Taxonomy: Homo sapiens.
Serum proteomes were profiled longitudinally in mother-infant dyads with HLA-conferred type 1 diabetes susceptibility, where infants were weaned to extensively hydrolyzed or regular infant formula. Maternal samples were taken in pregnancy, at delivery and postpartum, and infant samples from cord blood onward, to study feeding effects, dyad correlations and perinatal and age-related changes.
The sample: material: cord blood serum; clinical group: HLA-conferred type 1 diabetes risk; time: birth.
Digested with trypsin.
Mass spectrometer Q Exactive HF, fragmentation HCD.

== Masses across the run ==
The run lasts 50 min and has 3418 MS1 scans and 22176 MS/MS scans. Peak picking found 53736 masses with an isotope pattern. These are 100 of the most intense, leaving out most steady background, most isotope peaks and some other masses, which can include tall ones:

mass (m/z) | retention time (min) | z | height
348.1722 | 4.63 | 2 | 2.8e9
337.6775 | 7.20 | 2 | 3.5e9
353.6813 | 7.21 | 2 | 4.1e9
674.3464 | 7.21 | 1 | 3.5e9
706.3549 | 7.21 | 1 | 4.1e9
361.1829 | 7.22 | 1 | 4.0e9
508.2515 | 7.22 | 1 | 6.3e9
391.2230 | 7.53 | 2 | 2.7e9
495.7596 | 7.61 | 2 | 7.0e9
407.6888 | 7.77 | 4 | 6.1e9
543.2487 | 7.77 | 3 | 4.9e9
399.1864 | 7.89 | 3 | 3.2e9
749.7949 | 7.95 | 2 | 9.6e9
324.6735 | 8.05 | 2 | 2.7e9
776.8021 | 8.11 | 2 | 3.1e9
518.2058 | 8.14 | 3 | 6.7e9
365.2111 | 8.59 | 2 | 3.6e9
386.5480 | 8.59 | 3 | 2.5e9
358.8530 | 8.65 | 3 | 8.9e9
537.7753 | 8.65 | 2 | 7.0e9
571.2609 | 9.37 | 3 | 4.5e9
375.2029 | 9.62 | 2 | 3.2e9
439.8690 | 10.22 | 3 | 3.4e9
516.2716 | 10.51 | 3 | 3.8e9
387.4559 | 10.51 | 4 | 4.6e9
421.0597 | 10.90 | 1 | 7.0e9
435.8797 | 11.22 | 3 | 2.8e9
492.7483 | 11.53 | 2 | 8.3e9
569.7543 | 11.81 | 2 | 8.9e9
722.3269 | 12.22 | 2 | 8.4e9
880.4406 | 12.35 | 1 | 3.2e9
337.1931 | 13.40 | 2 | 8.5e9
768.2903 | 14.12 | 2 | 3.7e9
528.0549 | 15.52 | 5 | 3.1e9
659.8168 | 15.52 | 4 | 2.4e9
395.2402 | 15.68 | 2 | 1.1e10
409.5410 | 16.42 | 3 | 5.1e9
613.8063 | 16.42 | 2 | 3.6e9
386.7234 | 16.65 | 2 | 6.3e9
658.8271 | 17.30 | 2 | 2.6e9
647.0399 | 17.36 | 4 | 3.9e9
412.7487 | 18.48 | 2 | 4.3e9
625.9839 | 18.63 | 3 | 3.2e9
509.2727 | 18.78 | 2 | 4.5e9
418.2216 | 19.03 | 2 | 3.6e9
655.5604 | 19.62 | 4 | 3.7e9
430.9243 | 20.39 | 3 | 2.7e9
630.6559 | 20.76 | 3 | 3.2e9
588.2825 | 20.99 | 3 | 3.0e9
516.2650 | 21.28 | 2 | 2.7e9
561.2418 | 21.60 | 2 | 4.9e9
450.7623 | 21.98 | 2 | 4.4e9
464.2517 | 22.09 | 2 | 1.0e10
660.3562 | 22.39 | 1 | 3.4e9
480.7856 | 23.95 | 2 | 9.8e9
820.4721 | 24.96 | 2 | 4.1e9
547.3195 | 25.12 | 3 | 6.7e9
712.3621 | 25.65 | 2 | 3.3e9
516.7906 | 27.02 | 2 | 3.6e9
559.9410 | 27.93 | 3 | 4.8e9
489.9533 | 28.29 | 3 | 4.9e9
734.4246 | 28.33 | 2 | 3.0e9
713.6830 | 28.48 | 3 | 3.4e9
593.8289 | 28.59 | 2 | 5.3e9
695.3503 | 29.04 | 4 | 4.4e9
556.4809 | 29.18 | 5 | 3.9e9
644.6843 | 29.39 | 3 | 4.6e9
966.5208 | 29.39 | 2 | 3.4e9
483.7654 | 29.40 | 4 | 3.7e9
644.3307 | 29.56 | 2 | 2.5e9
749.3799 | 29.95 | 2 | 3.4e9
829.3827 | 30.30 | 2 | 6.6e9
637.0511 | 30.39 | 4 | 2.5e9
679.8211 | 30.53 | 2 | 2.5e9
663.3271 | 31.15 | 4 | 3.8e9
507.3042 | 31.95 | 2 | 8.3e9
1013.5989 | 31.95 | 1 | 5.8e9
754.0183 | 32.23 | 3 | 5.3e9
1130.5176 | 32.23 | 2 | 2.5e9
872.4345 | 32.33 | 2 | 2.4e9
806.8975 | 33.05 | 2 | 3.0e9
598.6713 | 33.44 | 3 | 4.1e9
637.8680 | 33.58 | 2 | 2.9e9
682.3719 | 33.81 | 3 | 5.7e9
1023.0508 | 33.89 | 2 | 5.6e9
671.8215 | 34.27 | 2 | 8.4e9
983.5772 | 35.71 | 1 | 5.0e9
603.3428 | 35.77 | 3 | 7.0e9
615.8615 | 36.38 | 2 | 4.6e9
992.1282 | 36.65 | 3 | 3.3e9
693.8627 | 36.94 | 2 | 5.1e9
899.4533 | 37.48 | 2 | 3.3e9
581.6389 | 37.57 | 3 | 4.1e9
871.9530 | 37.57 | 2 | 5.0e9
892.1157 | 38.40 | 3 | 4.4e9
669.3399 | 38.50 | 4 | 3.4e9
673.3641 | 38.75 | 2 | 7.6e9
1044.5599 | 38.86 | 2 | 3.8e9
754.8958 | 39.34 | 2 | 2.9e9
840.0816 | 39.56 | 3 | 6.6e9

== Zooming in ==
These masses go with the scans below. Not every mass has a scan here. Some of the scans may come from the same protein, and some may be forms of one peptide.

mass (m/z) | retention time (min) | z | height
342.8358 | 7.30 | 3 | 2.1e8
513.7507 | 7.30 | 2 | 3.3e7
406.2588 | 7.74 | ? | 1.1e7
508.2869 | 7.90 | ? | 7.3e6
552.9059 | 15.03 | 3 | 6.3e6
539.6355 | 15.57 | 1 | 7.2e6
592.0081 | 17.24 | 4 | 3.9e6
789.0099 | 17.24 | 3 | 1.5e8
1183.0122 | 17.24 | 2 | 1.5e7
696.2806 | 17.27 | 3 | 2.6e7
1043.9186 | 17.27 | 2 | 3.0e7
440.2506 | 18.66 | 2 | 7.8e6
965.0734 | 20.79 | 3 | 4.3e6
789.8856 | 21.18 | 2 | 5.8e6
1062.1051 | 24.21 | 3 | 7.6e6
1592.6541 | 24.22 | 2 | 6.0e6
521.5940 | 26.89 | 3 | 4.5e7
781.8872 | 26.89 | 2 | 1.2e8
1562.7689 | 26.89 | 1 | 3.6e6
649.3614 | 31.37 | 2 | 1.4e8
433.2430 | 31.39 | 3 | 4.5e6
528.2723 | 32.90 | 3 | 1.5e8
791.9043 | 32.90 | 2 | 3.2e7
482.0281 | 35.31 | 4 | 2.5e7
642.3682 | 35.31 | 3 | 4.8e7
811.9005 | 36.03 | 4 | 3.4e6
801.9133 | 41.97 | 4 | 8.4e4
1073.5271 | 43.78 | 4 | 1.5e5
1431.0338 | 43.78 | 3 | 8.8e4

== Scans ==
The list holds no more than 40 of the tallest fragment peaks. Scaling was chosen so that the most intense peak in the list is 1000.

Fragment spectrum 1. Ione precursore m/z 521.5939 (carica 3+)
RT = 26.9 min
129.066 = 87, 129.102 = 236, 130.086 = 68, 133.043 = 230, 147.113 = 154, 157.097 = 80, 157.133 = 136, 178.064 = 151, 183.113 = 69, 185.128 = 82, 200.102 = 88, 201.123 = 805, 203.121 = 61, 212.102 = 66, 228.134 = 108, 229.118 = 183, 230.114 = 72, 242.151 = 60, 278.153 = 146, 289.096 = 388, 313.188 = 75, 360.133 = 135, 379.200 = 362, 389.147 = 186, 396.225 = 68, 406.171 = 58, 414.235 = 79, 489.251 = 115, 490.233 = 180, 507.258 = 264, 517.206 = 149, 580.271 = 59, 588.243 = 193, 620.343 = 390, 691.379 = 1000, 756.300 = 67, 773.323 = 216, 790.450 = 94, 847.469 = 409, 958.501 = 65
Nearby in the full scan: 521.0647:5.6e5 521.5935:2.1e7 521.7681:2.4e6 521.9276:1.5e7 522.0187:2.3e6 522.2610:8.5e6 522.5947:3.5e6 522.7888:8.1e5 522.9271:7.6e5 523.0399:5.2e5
Peak annotations:
147.11,y1 +K
278.15,y2 +M
379.20,y3 +T
507.26,y4 +Q
620.34,y5 +L
691.38,y6 +A
790.45,y7 +V
847.47,y8 +G
229.12,b2 +DL
389.15,b3 +C[Carbamidomethyl]
517.21,b4 +Q
588.24,b5 +A
773.32,b7 +QG
129.10,y1-H2O
130.09,y1-NH3
489.25,y4-H2O
490.23,y4-NH3
958.50,y9-NH3
756.30,b7-NH3
201.12,a2
157.10,internal GV
157.13,internal AL-CO
185.13,internal AL
200.10,internal QA
212.10,internal QT-H2O
228.13,internal GVA
230.11,internal QT
242.15,internal LQ
289.10,internal C[Carbamidomethyl]Q
313.19,internal ALQ
360.13,internal C[Carbamidomethyl]QA
414.24,internal ALQT
133.04,C(cam) immonium
Sequences that fit:
1) DLC[Carbamidomethyl]QAQGVALQTMK: 99%

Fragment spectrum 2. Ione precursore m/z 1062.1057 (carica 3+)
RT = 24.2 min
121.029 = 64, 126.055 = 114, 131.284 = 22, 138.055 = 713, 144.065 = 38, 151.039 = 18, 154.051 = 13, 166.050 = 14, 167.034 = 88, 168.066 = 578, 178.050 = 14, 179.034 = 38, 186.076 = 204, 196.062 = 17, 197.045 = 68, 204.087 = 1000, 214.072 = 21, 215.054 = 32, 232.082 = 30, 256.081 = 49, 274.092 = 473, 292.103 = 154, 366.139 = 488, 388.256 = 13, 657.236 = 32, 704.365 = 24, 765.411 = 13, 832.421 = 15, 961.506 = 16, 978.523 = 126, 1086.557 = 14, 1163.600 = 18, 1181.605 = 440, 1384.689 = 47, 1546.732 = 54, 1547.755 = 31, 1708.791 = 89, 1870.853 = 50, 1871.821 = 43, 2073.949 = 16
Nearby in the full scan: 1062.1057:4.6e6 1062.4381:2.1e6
Peak annotations:
388.26,y3 +IQK
765.41,y6 +FTE
704.37,b6
832.42,b7 +Q
138.06,HexNAc fragment oxonium
144.07,HexNAc fragment oxonium
168.07,HexNAc-2H2O oxonium
186.08,HexNAc-H2O oxonium
204.09,HexNAc oxonium
274.09,NeuAc-H2O oxonium
292.10,NeuAc oxonium
366.14,HexHexNAc oxonium
657.24,HexHexNAcNeuAc oxonium
978.52,Y0
1181.61,Y1
1384.69,Y2
1546.73,Y3
1708.79,Y4
1870.85,Y5
Sequences that fit:
1) VN[Glycan:HexNAc4Hex5NeuAc2]FTEIQK with an M+1 precursor: 90%

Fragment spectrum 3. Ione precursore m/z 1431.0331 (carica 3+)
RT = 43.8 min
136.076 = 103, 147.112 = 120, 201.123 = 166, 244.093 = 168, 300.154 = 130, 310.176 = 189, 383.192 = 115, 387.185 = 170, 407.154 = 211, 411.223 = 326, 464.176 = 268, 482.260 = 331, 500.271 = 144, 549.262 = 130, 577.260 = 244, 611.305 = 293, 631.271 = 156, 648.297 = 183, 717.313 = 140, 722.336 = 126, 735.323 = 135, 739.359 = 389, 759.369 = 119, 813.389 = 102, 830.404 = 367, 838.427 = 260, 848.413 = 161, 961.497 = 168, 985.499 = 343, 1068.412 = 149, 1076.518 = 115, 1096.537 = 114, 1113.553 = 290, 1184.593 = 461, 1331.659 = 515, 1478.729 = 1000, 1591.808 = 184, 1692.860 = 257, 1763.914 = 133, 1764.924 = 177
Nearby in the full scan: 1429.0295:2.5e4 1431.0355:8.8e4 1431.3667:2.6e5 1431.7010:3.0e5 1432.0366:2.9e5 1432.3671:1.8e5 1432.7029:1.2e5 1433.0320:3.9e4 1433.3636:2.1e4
Peak annotations:
147.11,y1 +K
310.18,y2 +Y
411.22,y3 +T
482.26,y4 +A
611.31,y5 +E
739.36,y6 +Q
838.43,y7 +V
985.50,y8 +F
1113.55,y9 +Q
1184.59,y10 +A
1331.66,y11 +F
1478.73,y12 +F
1591.81,y13 +I
1692.86,y14 +T
244.09,b2 +NE
407.15,b3 +Y
464.18,b4 +G
577.26,b5 +I
648.30,b6 +A
735.32,b7 +S
848.41,b8 +I
961.50,b9 +L
1076.52,b10 +D
722.34,y6-NH3
1096.54,y9-NH3
631.27,b6-NH3
717.31,b7-H2O
830.40,b8-H2O
549.26,a5
201.12,internal SI
300.15,internal LAD
387.19,internal SLAD
136.08,Y immonium
Sequences that fit:
1) NEYGIASILDSYQC[Carbamidomethyl]TAEISLADLATIFFAQFVQEATYK: 99%

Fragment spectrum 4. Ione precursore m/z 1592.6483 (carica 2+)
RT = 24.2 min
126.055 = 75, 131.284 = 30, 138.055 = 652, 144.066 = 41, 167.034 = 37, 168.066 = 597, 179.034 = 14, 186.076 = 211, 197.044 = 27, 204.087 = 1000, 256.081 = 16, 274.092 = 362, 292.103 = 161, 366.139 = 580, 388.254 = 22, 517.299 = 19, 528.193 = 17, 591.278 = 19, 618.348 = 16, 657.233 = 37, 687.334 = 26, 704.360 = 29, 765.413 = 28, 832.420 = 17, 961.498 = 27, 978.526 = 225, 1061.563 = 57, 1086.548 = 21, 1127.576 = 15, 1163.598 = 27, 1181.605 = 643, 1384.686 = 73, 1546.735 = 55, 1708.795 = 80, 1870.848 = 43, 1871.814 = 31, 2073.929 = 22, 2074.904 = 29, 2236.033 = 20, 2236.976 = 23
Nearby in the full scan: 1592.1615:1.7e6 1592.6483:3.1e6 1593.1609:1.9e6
Peak annotations:
388.25,y3 +IQK
517.30,y4 +E
618.35,y5 +T
765.41,y6 +F
591.28,b5
704.36,b6 +I
832.42,b7 +Q
687.33,b6-NH3
138.06,HexNAc fragment oxonium
144.07,HexNAc fragment oxonium
168.07,HexNAc-2H2O oxonium
186.08,HexNAc-H2O oxonium
204.09,HexNAc oxonium
274.09,NeuAc-H2O oxonium
292.10,NeuAc oxonium
366.14,HexHexNAc oxonium
528.19,Hex2HexNAc oxonium
657.23,HexHexNAcNeuAc oxonium
978.53,Y0
1181.61,Y1
1384.69,Y2
1546.74,Y3
1708.80,Y4
1870.85,Y5
Sequences that fit:
1) VN[Glycan:HexNAc4Hex5NeuAc2]FTEIQK with an M+1 precursor: 90%

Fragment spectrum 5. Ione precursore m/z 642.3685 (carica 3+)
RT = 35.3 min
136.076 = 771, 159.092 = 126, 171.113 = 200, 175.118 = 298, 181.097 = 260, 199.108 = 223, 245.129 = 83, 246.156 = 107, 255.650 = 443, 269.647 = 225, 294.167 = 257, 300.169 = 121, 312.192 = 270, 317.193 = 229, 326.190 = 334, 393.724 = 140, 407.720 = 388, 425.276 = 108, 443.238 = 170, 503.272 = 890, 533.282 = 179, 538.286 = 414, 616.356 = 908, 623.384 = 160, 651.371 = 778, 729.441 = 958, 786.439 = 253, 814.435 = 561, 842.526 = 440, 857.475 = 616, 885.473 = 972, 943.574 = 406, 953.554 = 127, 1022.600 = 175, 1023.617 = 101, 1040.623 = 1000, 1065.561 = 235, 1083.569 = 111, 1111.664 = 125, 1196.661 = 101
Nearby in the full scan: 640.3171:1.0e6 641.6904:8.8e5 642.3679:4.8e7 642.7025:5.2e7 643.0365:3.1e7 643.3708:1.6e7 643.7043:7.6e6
Peak annotations:
175.12,y1 +R
246.16,y2 +A
317.19,y3 +A
503.27,y4 +W
616.36,y5 +L
729.44,y6 +L
842.53,y7 +I
943.57,y8 +T
1040.62,y9 +P
1111.66,y10 +A
294.17,b2 +RH
538.29,b4 +PF
269.65,b4^2
651.37,b5 +L
326.19,b5^2
814.44,b6 +Y
407.72,b6^2
885.47,b7 +A
443.24,b7^2
1083.57,b9 +PT
1196.66,b10 +I
300.17,y3-NH3
1065.56,b9-H2O
533.28,b9-H2O^2
786.44,a6
857.48,a7
171.11,internal PT-CO
181.10,internal PT-H2O
199.11,internal PT
245.13,internal PF
312.19,internal PTI
425.28,internal PTIL
136.08,Y immonium
159.09,W immonium
Sequences that fit:
1) RHPFLYAPTILLWAAR: 99%

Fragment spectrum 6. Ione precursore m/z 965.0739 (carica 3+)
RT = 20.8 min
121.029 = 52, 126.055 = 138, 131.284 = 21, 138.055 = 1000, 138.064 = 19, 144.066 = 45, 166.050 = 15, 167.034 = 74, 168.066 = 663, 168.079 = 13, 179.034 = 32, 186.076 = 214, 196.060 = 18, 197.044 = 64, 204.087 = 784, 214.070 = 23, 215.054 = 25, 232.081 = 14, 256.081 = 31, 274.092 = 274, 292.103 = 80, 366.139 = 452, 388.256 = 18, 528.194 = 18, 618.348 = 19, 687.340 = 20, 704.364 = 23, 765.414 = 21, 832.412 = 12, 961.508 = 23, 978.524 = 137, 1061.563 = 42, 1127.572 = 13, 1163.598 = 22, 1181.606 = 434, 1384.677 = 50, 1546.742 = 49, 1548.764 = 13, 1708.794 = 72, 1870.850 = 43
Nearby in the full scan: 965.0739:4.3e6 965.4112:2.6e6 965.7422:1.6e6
Peak annotations:
388.26,y3 +IQK
618.35,y5 +TE
765.41,y6 +F
704.36,b6
832.41,b7 +Q
687.34,b6-NH3
138.06,HexNAc fragment oxonium
144.07,HexNAc fragment oxonium
168.07,HexNAc-2H2O oxonium
186.08,HexNAc-H2O oxonium
204.09,HexNAc oxonium
274.09,NeuAc-H2O oxonium
292.10,NeuAc oxonium
366.14,HexHexNAc oxonium
528.19,Hex2HexNAc oxonium
978.52,Y0
1181.61,Y1
1384.68,Y2
1546.74,Y3
1708.79,Y4
1870.85,Y5
Sequences that fit:
1) VN[Glycan:HexNAc4Hex5NeuAc1]FTEIQK with an M+1 precursor: 90%

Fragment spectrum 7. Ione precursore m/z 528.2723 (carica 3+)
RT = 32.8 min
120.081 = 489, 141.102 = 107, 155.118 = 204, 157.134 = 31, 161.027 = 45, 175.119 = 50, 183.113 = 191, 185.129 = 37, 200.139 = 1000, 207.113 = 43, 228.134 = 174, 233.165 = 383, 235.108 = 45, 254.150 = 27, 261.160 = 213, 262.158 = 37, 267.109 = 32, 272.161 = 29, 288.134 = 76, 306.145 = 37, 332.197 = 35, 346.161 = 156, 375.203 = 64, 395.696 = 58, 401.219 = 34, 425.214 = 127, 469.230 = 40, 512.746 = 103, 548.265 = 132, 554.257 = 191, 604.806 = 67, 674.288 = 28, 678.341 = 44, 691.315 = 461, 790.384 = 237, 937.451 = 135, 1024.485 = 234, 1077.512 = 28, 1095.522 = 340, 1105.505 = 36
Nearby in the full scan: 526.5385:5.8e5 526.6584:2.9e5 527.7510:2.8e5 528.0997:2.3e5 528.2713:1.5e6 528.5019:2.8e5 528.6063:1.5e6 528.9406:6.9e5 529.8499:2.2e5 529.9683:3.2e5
Peak annotations:
175.12,y1 +R
425.21,y3 +YS
554.26,y4 +E
691.32,y5 +H
346.16,y5^2
790.38,y6 +V
395.70,y6^2
937.45,y7 +F
469.23,y7^2
1024.49,y8 +S
512.75,y8^2
1095.52,y9 +A
548.27,y9^2
604.81,y10^2 +L
678.34,y11^2 +F
228.13,b2 +NI
375.20,b3 +F
674.29,y5-NH3
1077.51,y9-H2O
200.14,a2
157.13,internal LA-CO
185.13,internal LA
207.11,internal SF-CO
233.17,internal IF-CO
235.11,internal SF
254.15,internal LAS-H2O
261.16,internal IF
267.11,internal HE
272.16,internal LAS
288.13,internal ASF-H2O
306.15,internal ASF
332.20,internal FLA
120.08,F immonium
Sequences that fit:
1) NIFLASFVHEYSR: 99%

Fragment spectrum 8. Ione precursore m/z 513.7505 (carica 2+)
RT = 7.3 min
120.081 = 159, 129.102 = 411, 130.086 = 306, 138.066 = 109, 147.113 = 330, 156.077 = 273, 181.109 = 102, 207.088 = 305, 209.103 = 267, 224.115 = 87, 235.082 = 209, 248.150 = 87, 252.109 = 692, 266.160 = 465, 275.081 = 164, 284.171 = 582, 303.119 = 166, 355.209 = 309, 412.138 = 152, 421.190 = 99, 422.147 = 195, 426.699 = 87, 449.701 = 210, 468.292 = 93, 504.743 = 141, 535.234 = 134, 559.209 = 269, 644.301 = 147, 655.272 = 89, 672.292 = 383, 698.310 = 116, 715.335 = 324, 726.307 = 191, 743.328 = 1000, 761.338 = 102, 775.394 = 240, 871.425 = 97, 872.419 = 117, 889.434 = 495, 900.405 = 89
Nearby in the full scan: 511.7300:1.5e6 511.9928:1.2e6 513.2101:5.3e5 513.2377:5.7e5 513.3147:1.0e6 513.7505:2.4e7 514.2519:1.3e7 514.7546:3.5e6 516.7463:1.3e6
Peak annotations:
147.11,y1 +K
284.17,y2 +H
355.21,y3 +A
468.29,y4 +L
775.39,y6 +C[Carbamidomethyl]F
889.43,y7 +N
252.11,b2 +HN
412.14,b3 +C[Carbamidomethyl]
559.21,b4 +F
672.29,b5 +L
743.33,b6 +A
129.10,y1-H2O
130.09,y1-NH3
266.16,y2-H2O
235.08,b2-NH3
655.27,b5-NH3
726.31,b6-NH3
224.12,a2
644.30,a5
715.34,a6
504.74,prec-H2O^2
181.11,internal AH-CO
209.10,internal AH
275.08,internal NC[Carbamidomethyl]
421.19,internal C[Carbamidomethyl]FL
422.15,internal NC[Carbamidomethyl]F
535.23,internal NC[Carbamidomethyl]FL
120.08,F immonium
Sequences that fit:
1) HNC[Carbamidomethyl]FLAHK: 99%

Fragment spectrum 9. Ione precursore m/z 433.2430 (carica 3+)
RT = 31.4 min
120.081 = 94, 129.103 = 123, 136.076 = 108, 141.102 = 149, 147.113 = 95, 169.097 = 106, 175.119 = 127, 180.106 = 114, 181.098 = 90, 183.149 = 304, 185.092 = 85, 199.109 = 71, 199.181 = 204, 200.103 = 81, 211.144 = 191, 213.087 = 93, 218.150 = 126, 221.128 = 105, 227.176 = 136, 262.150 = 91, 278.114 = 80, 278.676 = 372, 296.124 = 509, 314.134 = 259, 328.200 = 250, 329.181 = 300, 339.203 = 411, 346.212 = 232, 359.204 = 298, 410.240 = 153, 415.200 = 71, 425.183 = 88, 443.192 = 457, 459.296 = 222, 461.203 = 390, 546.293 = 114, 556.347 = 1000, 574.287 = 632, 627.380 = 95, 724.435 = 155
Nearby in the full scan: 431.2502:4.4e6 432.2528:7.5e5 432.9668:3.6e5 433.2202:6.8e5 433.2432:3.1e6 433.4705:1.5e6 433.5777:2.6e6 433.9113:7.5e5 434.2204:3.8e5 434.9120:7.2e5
Peak annotations:
147.11,y1 +K
218.15,y2 +A
346.21,y3 +Q
459.30,y4 +I
556.35,y5 +P
278.68,y5^2
627.38,y6 +A
724.44,y7 +P
213.09,b2 +DP
314.13,b3 +T
461.20,b4 +F
574.29,b5 +I
129.10,y1-H2O
328.20,y3-H2O
329.18,y3-NH3
296.12,b3-H2O
443.19,b4-H2O
185.09,a2
546.29,a5
141.10,internal PA-CO
169.10,internal PA
181.10,internal PT-H2O
183.15,internal IP-CO
199.11,internal PT
200.10,internal QA
211.14,internal IP
339.20,internal PIQ
410.24,internal APIQ
120.08,F immonium
Sequences that fit:
1) DPTFIPAPIQAK: 99%

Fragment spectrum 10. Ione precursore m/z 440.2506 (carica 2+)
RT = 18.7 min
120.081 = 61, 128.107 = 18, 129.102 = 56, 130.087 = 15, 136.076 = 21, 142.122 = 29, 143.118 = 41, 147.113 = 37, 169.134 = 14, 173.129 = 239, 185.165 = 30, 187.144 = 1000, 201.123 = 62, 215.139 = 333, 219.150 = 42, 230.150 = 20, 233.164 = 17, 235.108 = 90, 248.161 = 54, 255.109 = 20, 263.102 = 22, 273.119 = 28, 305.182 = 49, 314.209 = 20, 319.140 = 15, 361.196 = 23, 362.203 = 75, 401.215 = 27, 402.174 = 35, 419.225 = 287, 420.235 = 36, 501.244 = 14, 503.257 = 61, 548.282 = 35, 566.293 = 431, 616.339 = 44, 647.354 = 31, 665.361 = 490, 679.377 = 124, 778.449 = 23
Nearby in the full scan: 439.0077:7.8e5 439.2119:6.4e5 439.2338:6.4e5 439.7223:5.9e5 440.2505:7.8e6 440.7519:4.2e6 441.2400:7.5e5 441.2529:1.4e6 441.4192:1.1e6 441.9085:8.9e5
Peak annotations:
147.11,y1 +K
419.23,y4 +ASN
566.29,y5 +F
665.36,y6 +V
778.45,y7 +L
215.14,b2 +TL
314.21,b3 +V
129.10,y1-H2O
130.09,y1-NH3
401.22,y4-H2O
548.28,y5-H2O
647.35,y6-H2O
187.14,a2
255.11,internal ASN-H2O
273.12,internal ASN
120.08,F immonium
Sequences that fit:
1) TLVFASNK: 99%

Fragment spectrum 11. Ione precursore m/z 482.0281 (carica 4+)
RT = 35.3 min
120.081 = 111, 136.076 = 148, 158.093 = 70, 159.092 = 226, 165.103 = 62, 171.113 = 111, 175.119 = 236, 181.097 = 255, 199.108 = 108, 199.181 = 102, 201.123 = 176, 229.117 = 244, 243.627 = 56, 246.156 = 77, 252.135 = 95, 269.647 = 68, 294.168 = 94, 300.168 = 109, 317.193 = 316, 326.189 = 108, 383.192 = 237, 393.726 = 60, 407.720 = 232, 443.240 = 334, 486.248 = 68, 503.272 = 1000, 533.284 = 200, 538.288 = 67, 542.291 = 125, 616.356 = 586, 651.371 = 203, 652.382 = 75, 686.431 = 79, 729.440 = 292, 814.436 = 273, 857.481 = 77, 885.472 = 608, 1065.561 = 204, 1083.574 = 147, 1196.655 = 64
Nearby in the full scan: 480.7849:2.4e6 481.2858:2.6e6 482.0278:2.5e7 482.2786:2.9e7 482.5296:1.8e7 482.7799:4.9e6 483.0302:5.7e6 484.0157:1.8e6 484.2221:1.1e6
The same neutral mass as scan 5, in a different charge state and at about the same time. Recurring here: that scan's b9, b10, y1, y2, y3, y4, y5 and y6.
Peak annotations:
175.12,y1 +R
246.16,y2 +A
317.19,y3 +A
503.27,y4 +W
616.36,y5 +L
729.44,y6 +L
294.17,b2 +RH
538.29,b4 +PF
269.65,b4^2
651.37,b5 +L
326.19,b5^2
814.44,b6 +Y
407.72,b6^2
885.47,b7 +A
443.24,b7^2
1083.57,b9 +PT
542.29,b9^2
1196.66,b10 +I
158.09,y1-NH3
300.17,y3-NH3
486.25,y4-NH3
243.63,y4-NH3^2
1065.56,b9-H2O
533.28,b9-H2O^2
857.48,a7
171.11,internal PT-CO
181.10,internal PT-H2O
199.11,internal PT
120.08,F immonium
136.08,Y immonium
159.09,W immonium
Sequences that fit:
1) RHPFLYAPTILLWAAR: 99%

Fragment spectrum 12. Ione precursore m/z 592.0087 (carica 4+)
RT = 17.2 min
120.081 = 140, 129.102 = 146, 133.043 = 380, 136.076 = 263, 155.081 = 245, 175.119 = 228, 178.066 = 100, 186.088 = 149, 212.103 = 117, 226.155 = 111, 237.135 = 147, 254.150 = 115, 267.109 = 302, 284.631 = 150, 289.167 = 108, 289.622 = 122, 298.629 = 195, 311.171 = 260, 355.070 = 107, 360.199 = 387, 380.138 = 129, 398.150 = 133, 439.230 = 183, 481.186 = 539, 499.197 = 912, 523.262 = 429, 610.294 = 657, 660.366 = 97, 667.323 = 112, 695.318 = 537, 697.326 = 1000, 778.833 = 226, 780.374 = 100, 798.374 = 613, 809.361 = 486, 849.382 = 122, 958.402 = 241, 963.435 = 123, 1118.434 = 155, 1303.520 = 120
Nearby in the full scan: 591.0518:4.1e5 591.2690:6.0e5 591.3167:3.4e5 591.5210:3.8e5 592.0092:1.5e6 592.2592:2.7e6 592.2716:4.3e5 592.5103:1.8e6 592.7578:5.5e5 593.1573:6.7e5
Peak annotations:
175.12,y1 +R
360.20,y3 +AN
523.26,y4 +Y
610.29,y5 +S
697.33,y6 +S
798.37,y7 +T
958.40,y8 +C[Carbamidomethyl]
1118.43,y9 +C[Carbamidomethyl]
1303.52,y11 +GQ
778.83,y14^2 +PGV
267.11,b2 +HE
398.15,b3 +M
499.20,b4 +T
298.63,b5^2 +P
695.32,b6 +V
809.36,b7 +N
963.44,b9 +PG
380.14,b3-H2O
481.19,b4-H2O
289.62,b5-H2O^2
667.32,a6
155.08,internal PG
186.09,internal GQ
212.10,internal NP
254.15,internal PGV
311.17,internal PVN
439.23,internal PGVGQ
133.04,C(cam) immonium
136.08,Y immonium
Sequences that fit:
1) HEMTPVNPGVGQC[Carbamidomethyl]C[Carbamidomethyl]TSSYANR: 99%

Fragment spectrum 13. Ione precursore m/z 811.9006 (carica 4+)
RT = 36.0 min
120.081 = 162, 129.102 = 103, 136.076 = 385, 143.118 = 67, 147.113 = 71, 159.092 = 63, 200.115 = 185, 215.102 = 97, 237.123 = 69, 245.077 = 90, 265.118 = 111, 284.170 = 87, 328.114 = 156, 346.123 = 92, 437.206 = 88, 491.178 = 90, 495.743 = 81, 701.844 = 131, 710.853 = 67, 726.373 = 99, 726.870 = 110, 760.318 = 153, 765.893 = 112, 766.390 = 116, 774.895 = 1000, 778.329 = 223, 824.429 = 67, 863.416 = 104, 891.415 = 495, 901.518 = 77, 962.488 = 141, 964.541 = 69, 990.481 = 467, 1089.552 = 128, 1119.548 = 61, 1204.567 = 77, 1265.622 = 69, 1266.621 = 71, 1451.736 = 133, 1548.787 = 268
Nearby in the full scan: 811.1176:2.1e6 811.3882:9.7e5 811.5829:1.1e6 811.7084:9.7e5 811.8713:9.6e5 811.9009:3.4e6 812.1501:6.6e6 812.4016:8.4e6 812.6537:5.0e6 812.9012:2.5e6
Peak annotations:
147.11,y1 +K
284.17,y2 +H
1451.74,y12
726.37,y12^2
1548.79,y13 +P
774.90,y13^2
824.43,y14^2 +V
200.12,b1 +[Carbamyl]-R
778.33,b6
891.42,b7 +L
990.48,b8 +V
495.74,b8^2
1089.55,b9 +V
1204.57,b10 +D
129.10,y1-H2O
1119.55,y9-NH3
1265.62,y10-H2O
1266.62,y10-NH3
765.89,y13-H2O^2
766.39,y13-NH3^2
760.32,b6-H2O
437.21,b7-H2O^2
863.42,a7
962.49,a8
215.10,internal VD
237.12,internal TY-CO
245.08,internal DE
265.12,internal TY
328.11,internal DET-H2O
346.12,internal DET
120.08,F immonium
136.08,Y immonium
726.87,y12^2 13C
Sequences that fit:
1) [Carbamyl]-RPC[Carbamidomethyl]FSSLVVDETYVPPAFSDDKFIFHK: 35%

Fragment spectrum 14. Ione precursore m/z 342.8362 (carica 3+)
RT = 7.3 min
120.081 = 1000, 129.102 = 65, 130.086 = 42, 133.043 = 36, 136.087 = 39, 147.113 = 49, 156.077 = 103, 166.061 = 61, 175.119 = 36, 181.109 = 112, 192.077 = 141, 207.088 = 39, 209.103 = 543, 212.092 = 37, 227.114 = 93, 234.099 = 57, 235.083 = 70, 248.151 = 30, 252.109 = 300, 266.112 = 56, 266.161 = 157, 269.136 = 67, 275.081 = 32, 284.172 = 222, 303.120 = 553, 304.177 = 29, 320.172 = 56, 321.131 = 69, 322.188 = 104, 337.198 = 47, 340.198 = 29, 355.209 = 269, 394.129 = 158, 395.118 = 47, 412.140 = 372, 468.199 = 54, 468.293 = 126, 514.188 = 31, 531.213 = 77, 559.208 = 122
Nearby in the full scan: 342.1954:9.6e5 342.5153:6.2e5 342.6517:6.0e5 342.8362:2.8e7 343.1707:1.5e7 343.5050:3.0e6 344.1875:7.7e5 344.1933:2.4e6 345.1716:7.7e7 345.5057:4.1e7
Same neutral mass as scan 8, in a different charge state and at about the same time. Shared peaks include that scan's b2, b3, b4, y1, y2, y3 and y4.
Peak annotations:
147.11,y1 +K
284.17,y2 +H
355.21,y3 +A
468.29,y4 +L
252.11,b2 +HN
412.14,b3 +C[Carbamidomethyl]
559.21,b4 +F
129.10,y1-H2O
130.09,y1-NH3
266.16,y2-H2O
337.20,y3-H2O
234.10,b2-H2O
235.08,b2-NH3
394.13,b3-H2O
531.21,a4
181.11,internal AH-CO
209.10,internal AH
275.08,internal NC[Carbamidomethyl]
322.19,internal LAH
120.08,F immonium
133.04,C(cam) immonium
Sequences that fit:
1) HNC[Carbamidomethyl]FLAHK: 99%

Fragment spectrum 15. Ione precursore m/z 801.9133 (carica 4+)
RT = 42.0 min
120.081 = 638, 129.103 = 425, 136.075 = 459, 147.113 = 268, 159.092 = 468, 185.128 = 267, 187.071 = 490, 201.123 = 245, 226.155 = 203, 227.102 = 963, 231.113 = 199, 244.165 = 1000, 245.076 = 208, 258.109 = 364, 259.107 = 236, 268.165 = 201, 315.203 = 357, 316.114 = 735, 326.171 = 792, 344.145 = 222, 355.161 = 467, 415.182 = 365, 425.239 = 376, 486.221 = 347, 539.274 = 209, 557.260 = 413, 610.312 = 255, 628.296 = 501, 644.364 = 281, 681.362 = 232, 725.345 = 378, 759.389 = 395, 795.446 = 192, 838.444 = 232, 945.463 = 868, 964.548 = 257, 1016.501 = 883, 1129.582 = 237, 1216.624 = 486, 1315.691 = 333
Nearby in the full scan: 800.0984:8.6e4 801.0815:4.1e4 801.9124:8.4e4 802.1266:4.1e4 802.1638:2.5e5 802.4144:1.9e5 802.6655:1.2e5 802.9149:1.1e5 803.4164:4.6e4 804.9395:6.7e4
Peak annotations:
147.11,y1 +K
244.17,y2 +P
315.20,y3 +A
644.36,y6 +ESL
759.39,y7 +D
945.46,y8 +W
1016.50,y9 +A
1129.58,y10 +L
1216.62,y11 +S
1315.69,y12 +V
187.07,b2 +AD
316.11,b3 +E
415.18,b4 +V
486.22,b5 +A
557.26,b6 +A
628.30,b7 +A
725.35,b8 +P
129.10,y1-H2O
226.16,y2-H2O
185.13,internal IA
201.12,internal SL
227.10,internal PE
245.08,internal DE
258.11,internal EQ
326.17,internal DIP
344.15,internal DEV
355.16,internal PEQ
425.24,internal PEVV
159.09,W immonium
Sequences that fit:
1) ADEVAAAPEQIAADIPEVVVSLAWDESLAPK: 99%

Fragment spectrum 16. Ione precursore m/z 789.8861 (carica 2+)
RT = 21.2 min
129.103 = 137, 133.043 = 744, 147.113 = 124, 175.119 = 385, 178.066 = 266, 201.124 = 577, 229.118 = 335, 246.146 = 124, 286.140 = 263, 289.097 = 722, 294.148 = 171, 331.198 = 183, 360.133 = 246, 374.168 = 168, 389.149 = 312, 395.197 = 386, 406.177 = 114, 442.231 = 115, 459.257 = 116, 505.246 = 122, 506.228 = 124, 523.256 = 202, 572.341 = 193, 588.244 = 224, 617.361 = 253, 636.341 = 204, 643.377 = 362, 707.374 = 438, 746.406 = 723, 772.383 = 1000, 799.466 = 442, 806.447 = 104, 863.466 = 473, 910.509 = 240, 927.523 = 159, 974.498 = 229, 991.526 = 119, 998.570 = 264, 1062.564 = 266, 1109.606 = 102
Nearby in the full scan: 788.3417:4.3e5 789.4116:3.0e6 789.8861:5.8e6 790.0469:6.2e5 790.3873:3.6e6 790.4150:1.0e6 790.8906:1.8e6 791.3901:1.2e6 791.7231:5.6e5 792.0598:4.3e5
Compared with scan 1, the neutral mass is about 16.00 Da heavier. Shared peaks include that scan's b2, b3, b5 and y1. Moved by the same mass: that scan's y2 to 294.15, y3 to 395.20, y4 to 523.26, y5 to 636.34, y6 to 707.37.
Peak annotations:
147.11,y1 +K
294.15,y2 +M[Oxidation]
395.20,y3 +T
523.26,y4 +Q
636.34,y5 +L
707.37,y6 +A
806.45,y7 +V
863.47,y8 +G
991.53,y9 +Q
1062.56,y10 +A
229.12,b2 +DL
389.15,b3 +C[Carbamidomethyl]
588.24,b5 +QA
129.10,y1-H2O
331.20,y3-CH4SO
459.26,y4-CH4SO
505.25,y4-H2O
506.23,y4-NH3
572.34,y5-CH4SO
643.38,y6-CH4SO
799.47,y8-CH4SO
927.52,y9-CH4SO
974.50,y9-NH3
998.57,y10-CH4SO
201.12,a2
360.13,internal C[Carbamidomethyl]QA
133.04,C(cam) immonium
Sequences that fit:
1) DLC[Carbamidomethyl]QAQGVALQTM[Oxidation]K: 99%

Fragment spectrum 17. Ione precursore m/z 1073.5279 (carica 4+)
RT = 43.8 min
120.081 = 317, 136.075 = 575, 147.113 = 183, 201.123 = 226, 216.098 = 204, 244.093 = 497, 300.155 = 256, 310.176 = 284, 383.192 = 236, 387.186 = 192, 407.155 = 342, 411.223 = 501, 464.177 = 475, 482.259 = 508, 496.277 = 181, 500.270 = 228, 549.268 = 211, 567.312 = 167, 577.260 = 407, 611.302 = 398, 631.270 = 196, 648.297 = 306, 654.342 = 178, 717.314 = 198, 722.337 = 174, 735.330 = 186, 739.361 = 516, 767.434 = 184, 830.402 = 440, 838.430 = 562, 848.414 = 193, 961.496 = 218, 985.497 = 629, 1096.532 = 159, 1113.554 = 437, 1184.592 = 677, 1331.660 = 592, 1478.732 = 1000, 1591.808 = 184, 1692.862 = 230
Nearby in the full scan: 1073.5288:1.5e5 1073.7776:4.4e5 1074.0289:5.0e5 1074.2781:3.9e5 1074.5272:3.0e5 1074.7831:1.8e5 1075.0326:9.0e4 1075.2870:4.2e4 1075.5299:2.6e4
The same neutral mass as scan 3, in a different charge state and at about the same time. Recurring here: scan 3's y7, y8, y9, y10, y11, y12, y13 and y14.
Peak annotations:
147.11,y1 +K
310.18,y2 +Y
411.22,y3 +T
482.26,y4 +A
611.30,y5 +E
739.36,y6 +Q
838.43,y7 +V
985.50,y8 +F
1113.55,y9 +Q
1184.59,y10 +A
1331.66,y11 +F
1478.73,y12 +F
1591.81,y13 +I
1692.86,y14 +T
244.09,b2 +NE
407.16,b3 +Y
464.18,b4 +G
577.26,b5 +I
648.30,b6 +A
735.33,b7 +S
848.41,b8 +I
961.50,b9 +L
722.34,y6-NH3
1096.53,y9-NH3
631.27,b6-NH3
717.31,b7-H2O
830.40,b8-H2O
216.10,a2
549.27,a5
201.12,internal SI
300.16,internal LAD
387.19,internal SLAD
120.08,F immonium
136.08,Y immonium
Sequences that fit:
1) NEYGIASILDSYQC[Carbamidomethyl]TAEISLADLATIFFAQFVQEATYK: 99%

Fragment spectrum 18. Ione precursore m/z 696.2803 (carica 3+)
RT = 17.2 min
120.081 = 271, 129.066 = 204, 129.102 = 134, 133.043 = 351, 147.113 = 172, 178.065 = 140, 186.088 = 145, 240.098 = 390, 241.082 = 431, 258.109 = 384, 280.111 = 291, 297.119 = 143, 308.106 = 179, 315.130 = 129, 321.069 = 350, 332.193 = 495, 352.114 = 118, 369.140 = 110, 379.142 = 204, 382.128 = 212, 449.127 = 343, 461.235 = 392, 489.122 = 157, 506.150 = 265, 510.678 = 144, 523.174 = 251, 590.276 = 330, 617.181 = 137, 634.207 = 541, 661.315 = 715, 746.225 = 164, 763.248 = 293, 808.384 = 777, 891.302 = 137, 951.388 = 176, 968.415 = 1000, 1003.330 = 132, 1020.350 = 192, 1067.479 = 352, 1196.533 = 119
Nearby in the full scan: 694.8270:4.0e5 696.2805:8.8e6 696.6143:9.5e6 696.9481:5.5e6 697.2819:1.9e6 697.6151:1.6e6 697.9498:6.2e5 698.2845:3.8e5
Peak annotations:
147.11,y1 +K
332.19,y3 +GQ
461.24,y4 +E
590.28,y5 +E
661.32,y6 +A
808.38,y7 +F
968.42,y8 +C[Carbamidomethyl]
1067.48,y9 +V
1196.53,y10 +E
321.07,b2 +C[Carbamidomethyl]C[Carbamidomethyl]
449.13,b3 +Q
506.15,b4 +G
634.21,b5 +Q
763.25,b6 +E
891.30,b7 +Q
1020.35,b8 +E
129.10,y1-H2O
951.39,y8-NH3
489.12,b4-NH3
617.18,b5-NH3
746.23,b6-NH3
1003.33,b8-NH3
133.04,a1
186.09,internal QG
240.10,internal QE-H2O
258.11,internal QE
280.11,internal C[Carbamidomethyl]F-CO
297.12,internal GQE-H2O
308.11,internal C[Carbamidomethyl]F
315.13,internal GQE
379.14,internal C[Carbamidomethyl]FA
120.08,F immonium
Sequences that fit:
1) C[Carbamidomethyl]C[Carbamidomethyl]QGQEQEVC[Carbamidomethyl]FAEEGQK: 99%

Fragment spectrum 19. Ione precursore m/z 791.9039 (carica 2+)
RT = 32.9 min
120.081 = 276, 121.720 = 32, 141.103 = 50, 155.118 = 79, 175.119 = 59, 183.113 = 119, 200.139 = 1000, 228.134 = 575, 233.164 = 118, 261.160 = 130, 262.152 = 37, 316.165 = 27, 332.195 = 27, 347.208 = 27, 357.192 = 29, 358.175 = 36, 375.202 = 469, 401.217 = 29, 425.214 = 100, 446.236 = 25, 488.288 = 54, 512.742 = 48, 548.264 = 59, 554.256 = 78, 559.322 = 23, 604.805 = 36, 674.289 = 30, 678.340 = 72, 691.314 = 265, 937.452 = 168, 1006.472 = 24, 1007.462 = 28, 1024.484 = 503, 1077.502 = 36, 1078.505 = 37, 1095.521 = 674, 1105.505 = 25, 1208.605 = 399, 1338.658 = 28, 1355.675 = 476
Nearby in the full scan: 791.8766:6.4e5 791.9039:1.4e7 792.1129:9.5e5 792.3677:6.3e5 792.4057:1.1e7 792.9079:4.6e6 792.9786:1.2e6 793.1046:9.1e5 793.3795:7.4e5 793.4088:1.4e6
The same neutral mass as scan 7, in a different charge state and at about the same time. Shared peaks include that scan's y5, y7, y8, y8^2, y9, y9^2, y10^2 and y11^2.
Peak annotations:
175.12,y1 +R
262.15,y2 +S
425.21,y3 +Y
554.26,y4 +E
691.31,y5 +H
937.45,y7 +FV
1024.48,y8 +S
512.74,y8^2
1095.52,y9 +A
548.26,y9^2
1208.61,y10 +L
604.81,y10^2
1355.68,y11 +F
678.34,y11^2
228.13,b2 +NI
375.20,b3 +F
488.29,b4 +L
559.32,b5 +A
674.29,y5-NH3
1006.47,y8-H2O
1007.46,y8-NH3
1077.50,y9-H2O
1078.51,y9-NH3
1338.66,y11-NH3
357.19,b3-H2O
358.18,b3-NH3
200.14,a2
347.21,a3
233.16,internal IF-CO
261.16,internal IF
332.20,internal FLA
120.08,F immonium
Sequences that fit:
1) NIFLASFVHEYSR: 99%

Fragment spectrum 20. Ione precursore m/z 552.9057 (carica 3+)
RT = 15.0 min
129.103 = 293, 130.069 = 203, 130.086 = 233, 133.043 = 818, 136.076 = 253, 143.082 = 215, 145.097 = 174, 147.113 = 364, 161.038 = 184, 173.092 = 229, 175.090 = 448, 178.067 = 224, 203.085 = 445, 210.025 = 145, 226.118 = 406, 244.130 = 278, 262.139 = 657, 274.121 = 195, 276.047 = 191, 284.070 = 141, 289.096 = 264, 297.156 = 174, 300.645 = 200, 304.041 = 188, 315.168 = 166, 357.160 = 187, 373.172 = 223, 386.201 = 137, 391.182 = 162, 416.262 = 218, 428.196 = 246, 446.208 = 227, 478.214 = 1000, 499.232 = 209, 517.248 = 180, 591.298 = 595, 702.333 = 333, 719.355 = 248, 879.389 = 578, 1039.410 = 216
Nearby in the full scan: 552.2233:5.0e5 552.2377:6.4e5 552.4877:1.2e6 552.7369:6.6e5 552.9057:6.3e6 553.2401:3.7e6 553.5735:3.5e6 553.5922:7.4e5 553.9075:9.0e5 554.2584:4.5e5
Peak annotations:
147.11,y1 +K
262.14,y2 +D
391.18,y3 +E
478.21,y4 +S
591.30,y5 +L
719.36,y6 +Q
879.39,y7 +C[Carbamidomethyl]
1039.41,y8 +C[Carbamidomethyl]
203.09,b2 +MA
274.12,b3 +A
446.21,b5 +TA
517.25,b6 +A
129.10,y1-H2O
130.09,y1-NH3
244.13,y2-H2O
373.17,y3-H2O
702.33,y6-NH3
357.16,b4-H2O
428.20,b5-H2O
499.23,b6-H2O
175.09,a2
143.08,internal AA
145.10,internal AT-CO
173.09,internal AT
289.10,internal C[Carbamidomethyl]Q
315.17,internal AATA
133.04,C(cam) immonium
Sequences that fit:
1) MAATAATC[Carbamidomethyl]C[Carbamidomethyl]QLSEDK: 99%

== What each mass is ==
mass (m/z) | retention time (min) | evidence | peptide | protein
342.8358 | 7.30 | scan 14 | HNC[Carbamidomethyl]FLAHK | AFP
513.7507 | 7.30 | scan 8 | HNC[Carbamidomethyl]FLAHK | AFP
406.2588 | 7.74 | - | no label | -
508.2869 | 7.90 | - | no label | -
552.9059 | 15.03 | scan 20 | MAATAATC[Carbamidomethyl]C[Carbamidomethyl]QLSEDK | AFP
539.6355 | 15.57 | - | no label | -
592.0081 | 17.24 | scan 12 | HEMTPVNPGVGQC[Carbamidomethyl]C[Carbamidomethyl]TSSYANR | AFP
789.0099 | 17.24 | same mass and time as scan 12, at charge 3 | HEMTPVNPGVGQC[Carbamidomethyl]C[Carbamidomethyl]TSSYANR | AFP
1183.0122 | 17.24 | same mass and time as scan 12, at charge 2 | HEMTPVNPGVGQC[Carbamidomethyl]C[Carbamidomethyl]TSSYANR | AFP
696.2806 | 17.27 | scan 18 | C[Carbamidomethyl]C[Carbamidomethyl]QGQEQEVC[Carbamidomethyl]FAEEGQK | AFP
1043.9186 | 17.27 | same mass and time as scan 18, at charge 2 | C[Carbamidomethyl]C[Carbamidomethyl]QGQEQEVC[Carbamidomethyl]FAEEGQK | AFP
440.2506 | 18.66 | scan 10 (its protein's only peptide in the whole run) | TLVFASNK | CCIN (rests on one peptide)
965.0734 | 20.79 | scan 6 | VN[Glycan:HexNAc4Hex5NeuAc1]FTEIQK with an M+1 precursor | AFP
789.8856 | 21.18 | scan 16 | DLC[Carbamidomethyl]QAQGVALQTM[Oxidation]K | AFP
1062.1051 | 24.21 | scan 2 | VN[Glycan:HexNAc4Hex5NeuAc2]FTEIQK with an M+1 precursor | AFP
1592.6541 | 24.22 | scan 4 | VN[Glycan:HexNAc4Hex5NeuAc2]FTEIQK with an M+1 precursor | AFP
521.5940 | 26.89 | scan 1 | DLC[Carbamidomethyl]QAQGVALQTMK | AFP
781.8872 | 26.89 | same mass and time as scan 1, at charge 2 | DLC[Carbamidomethyl]QAQGVALQTMK | AFP
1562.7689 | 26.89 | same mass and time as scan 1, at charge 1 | DLC[Carbamidomethyl]QAQGVALQTMK | AFP
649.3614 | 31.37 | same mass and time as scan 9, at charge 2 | DPTFIPAPIQAK | AGT
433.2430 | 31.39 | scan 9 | DPTFIPAPIQAK | AGT
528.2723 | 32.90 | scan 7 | NIFLASFVHEYSR | AFP
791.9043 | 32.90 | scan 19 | NIFLASFVHEYSR | AFP
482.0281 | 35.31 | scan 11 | RHPFLYAPTILLWAAR | AFP
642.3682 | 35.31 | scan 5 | RHPFLYAPTILLWAAR | AFP
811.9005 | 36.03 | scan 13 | [Carbamyl]-RPC[Carbamidomethyl]FSSLVVDETYVPPAFSDDKFIFHK (only a guess) | AFP, if the peptide is right
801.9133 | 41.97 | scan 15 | ADEVAAAPEQIAADIPEVVVSLAWDESLAPK | DEFA3 (or a close relative)
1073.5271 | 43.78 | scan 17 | NEYGIASILDSYQC[Carbamidomethyl]TAEISLADLATIFFAQFVQEATYK | AFP
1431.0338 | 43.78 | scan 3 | NEYGIASILDSYQC[Carbamidomethyl]TAEISLADLATIFFAQFVQEATYK | AFP

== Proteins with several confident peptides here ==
- Scans 1, 2, 3, 4, 5, 6, 7, 8, 11, 12, 14, 16, 17, 18, 19 and 20: 9 peptides of Alpha-fetoprotein (AFP, P02771). These scans cover residues 24-61, 122-129, 169-184, 250-257, 348-360, 454-468, 488-508, 536-549 and 582-598 of its 609 residues. Scan 13 may belong here too.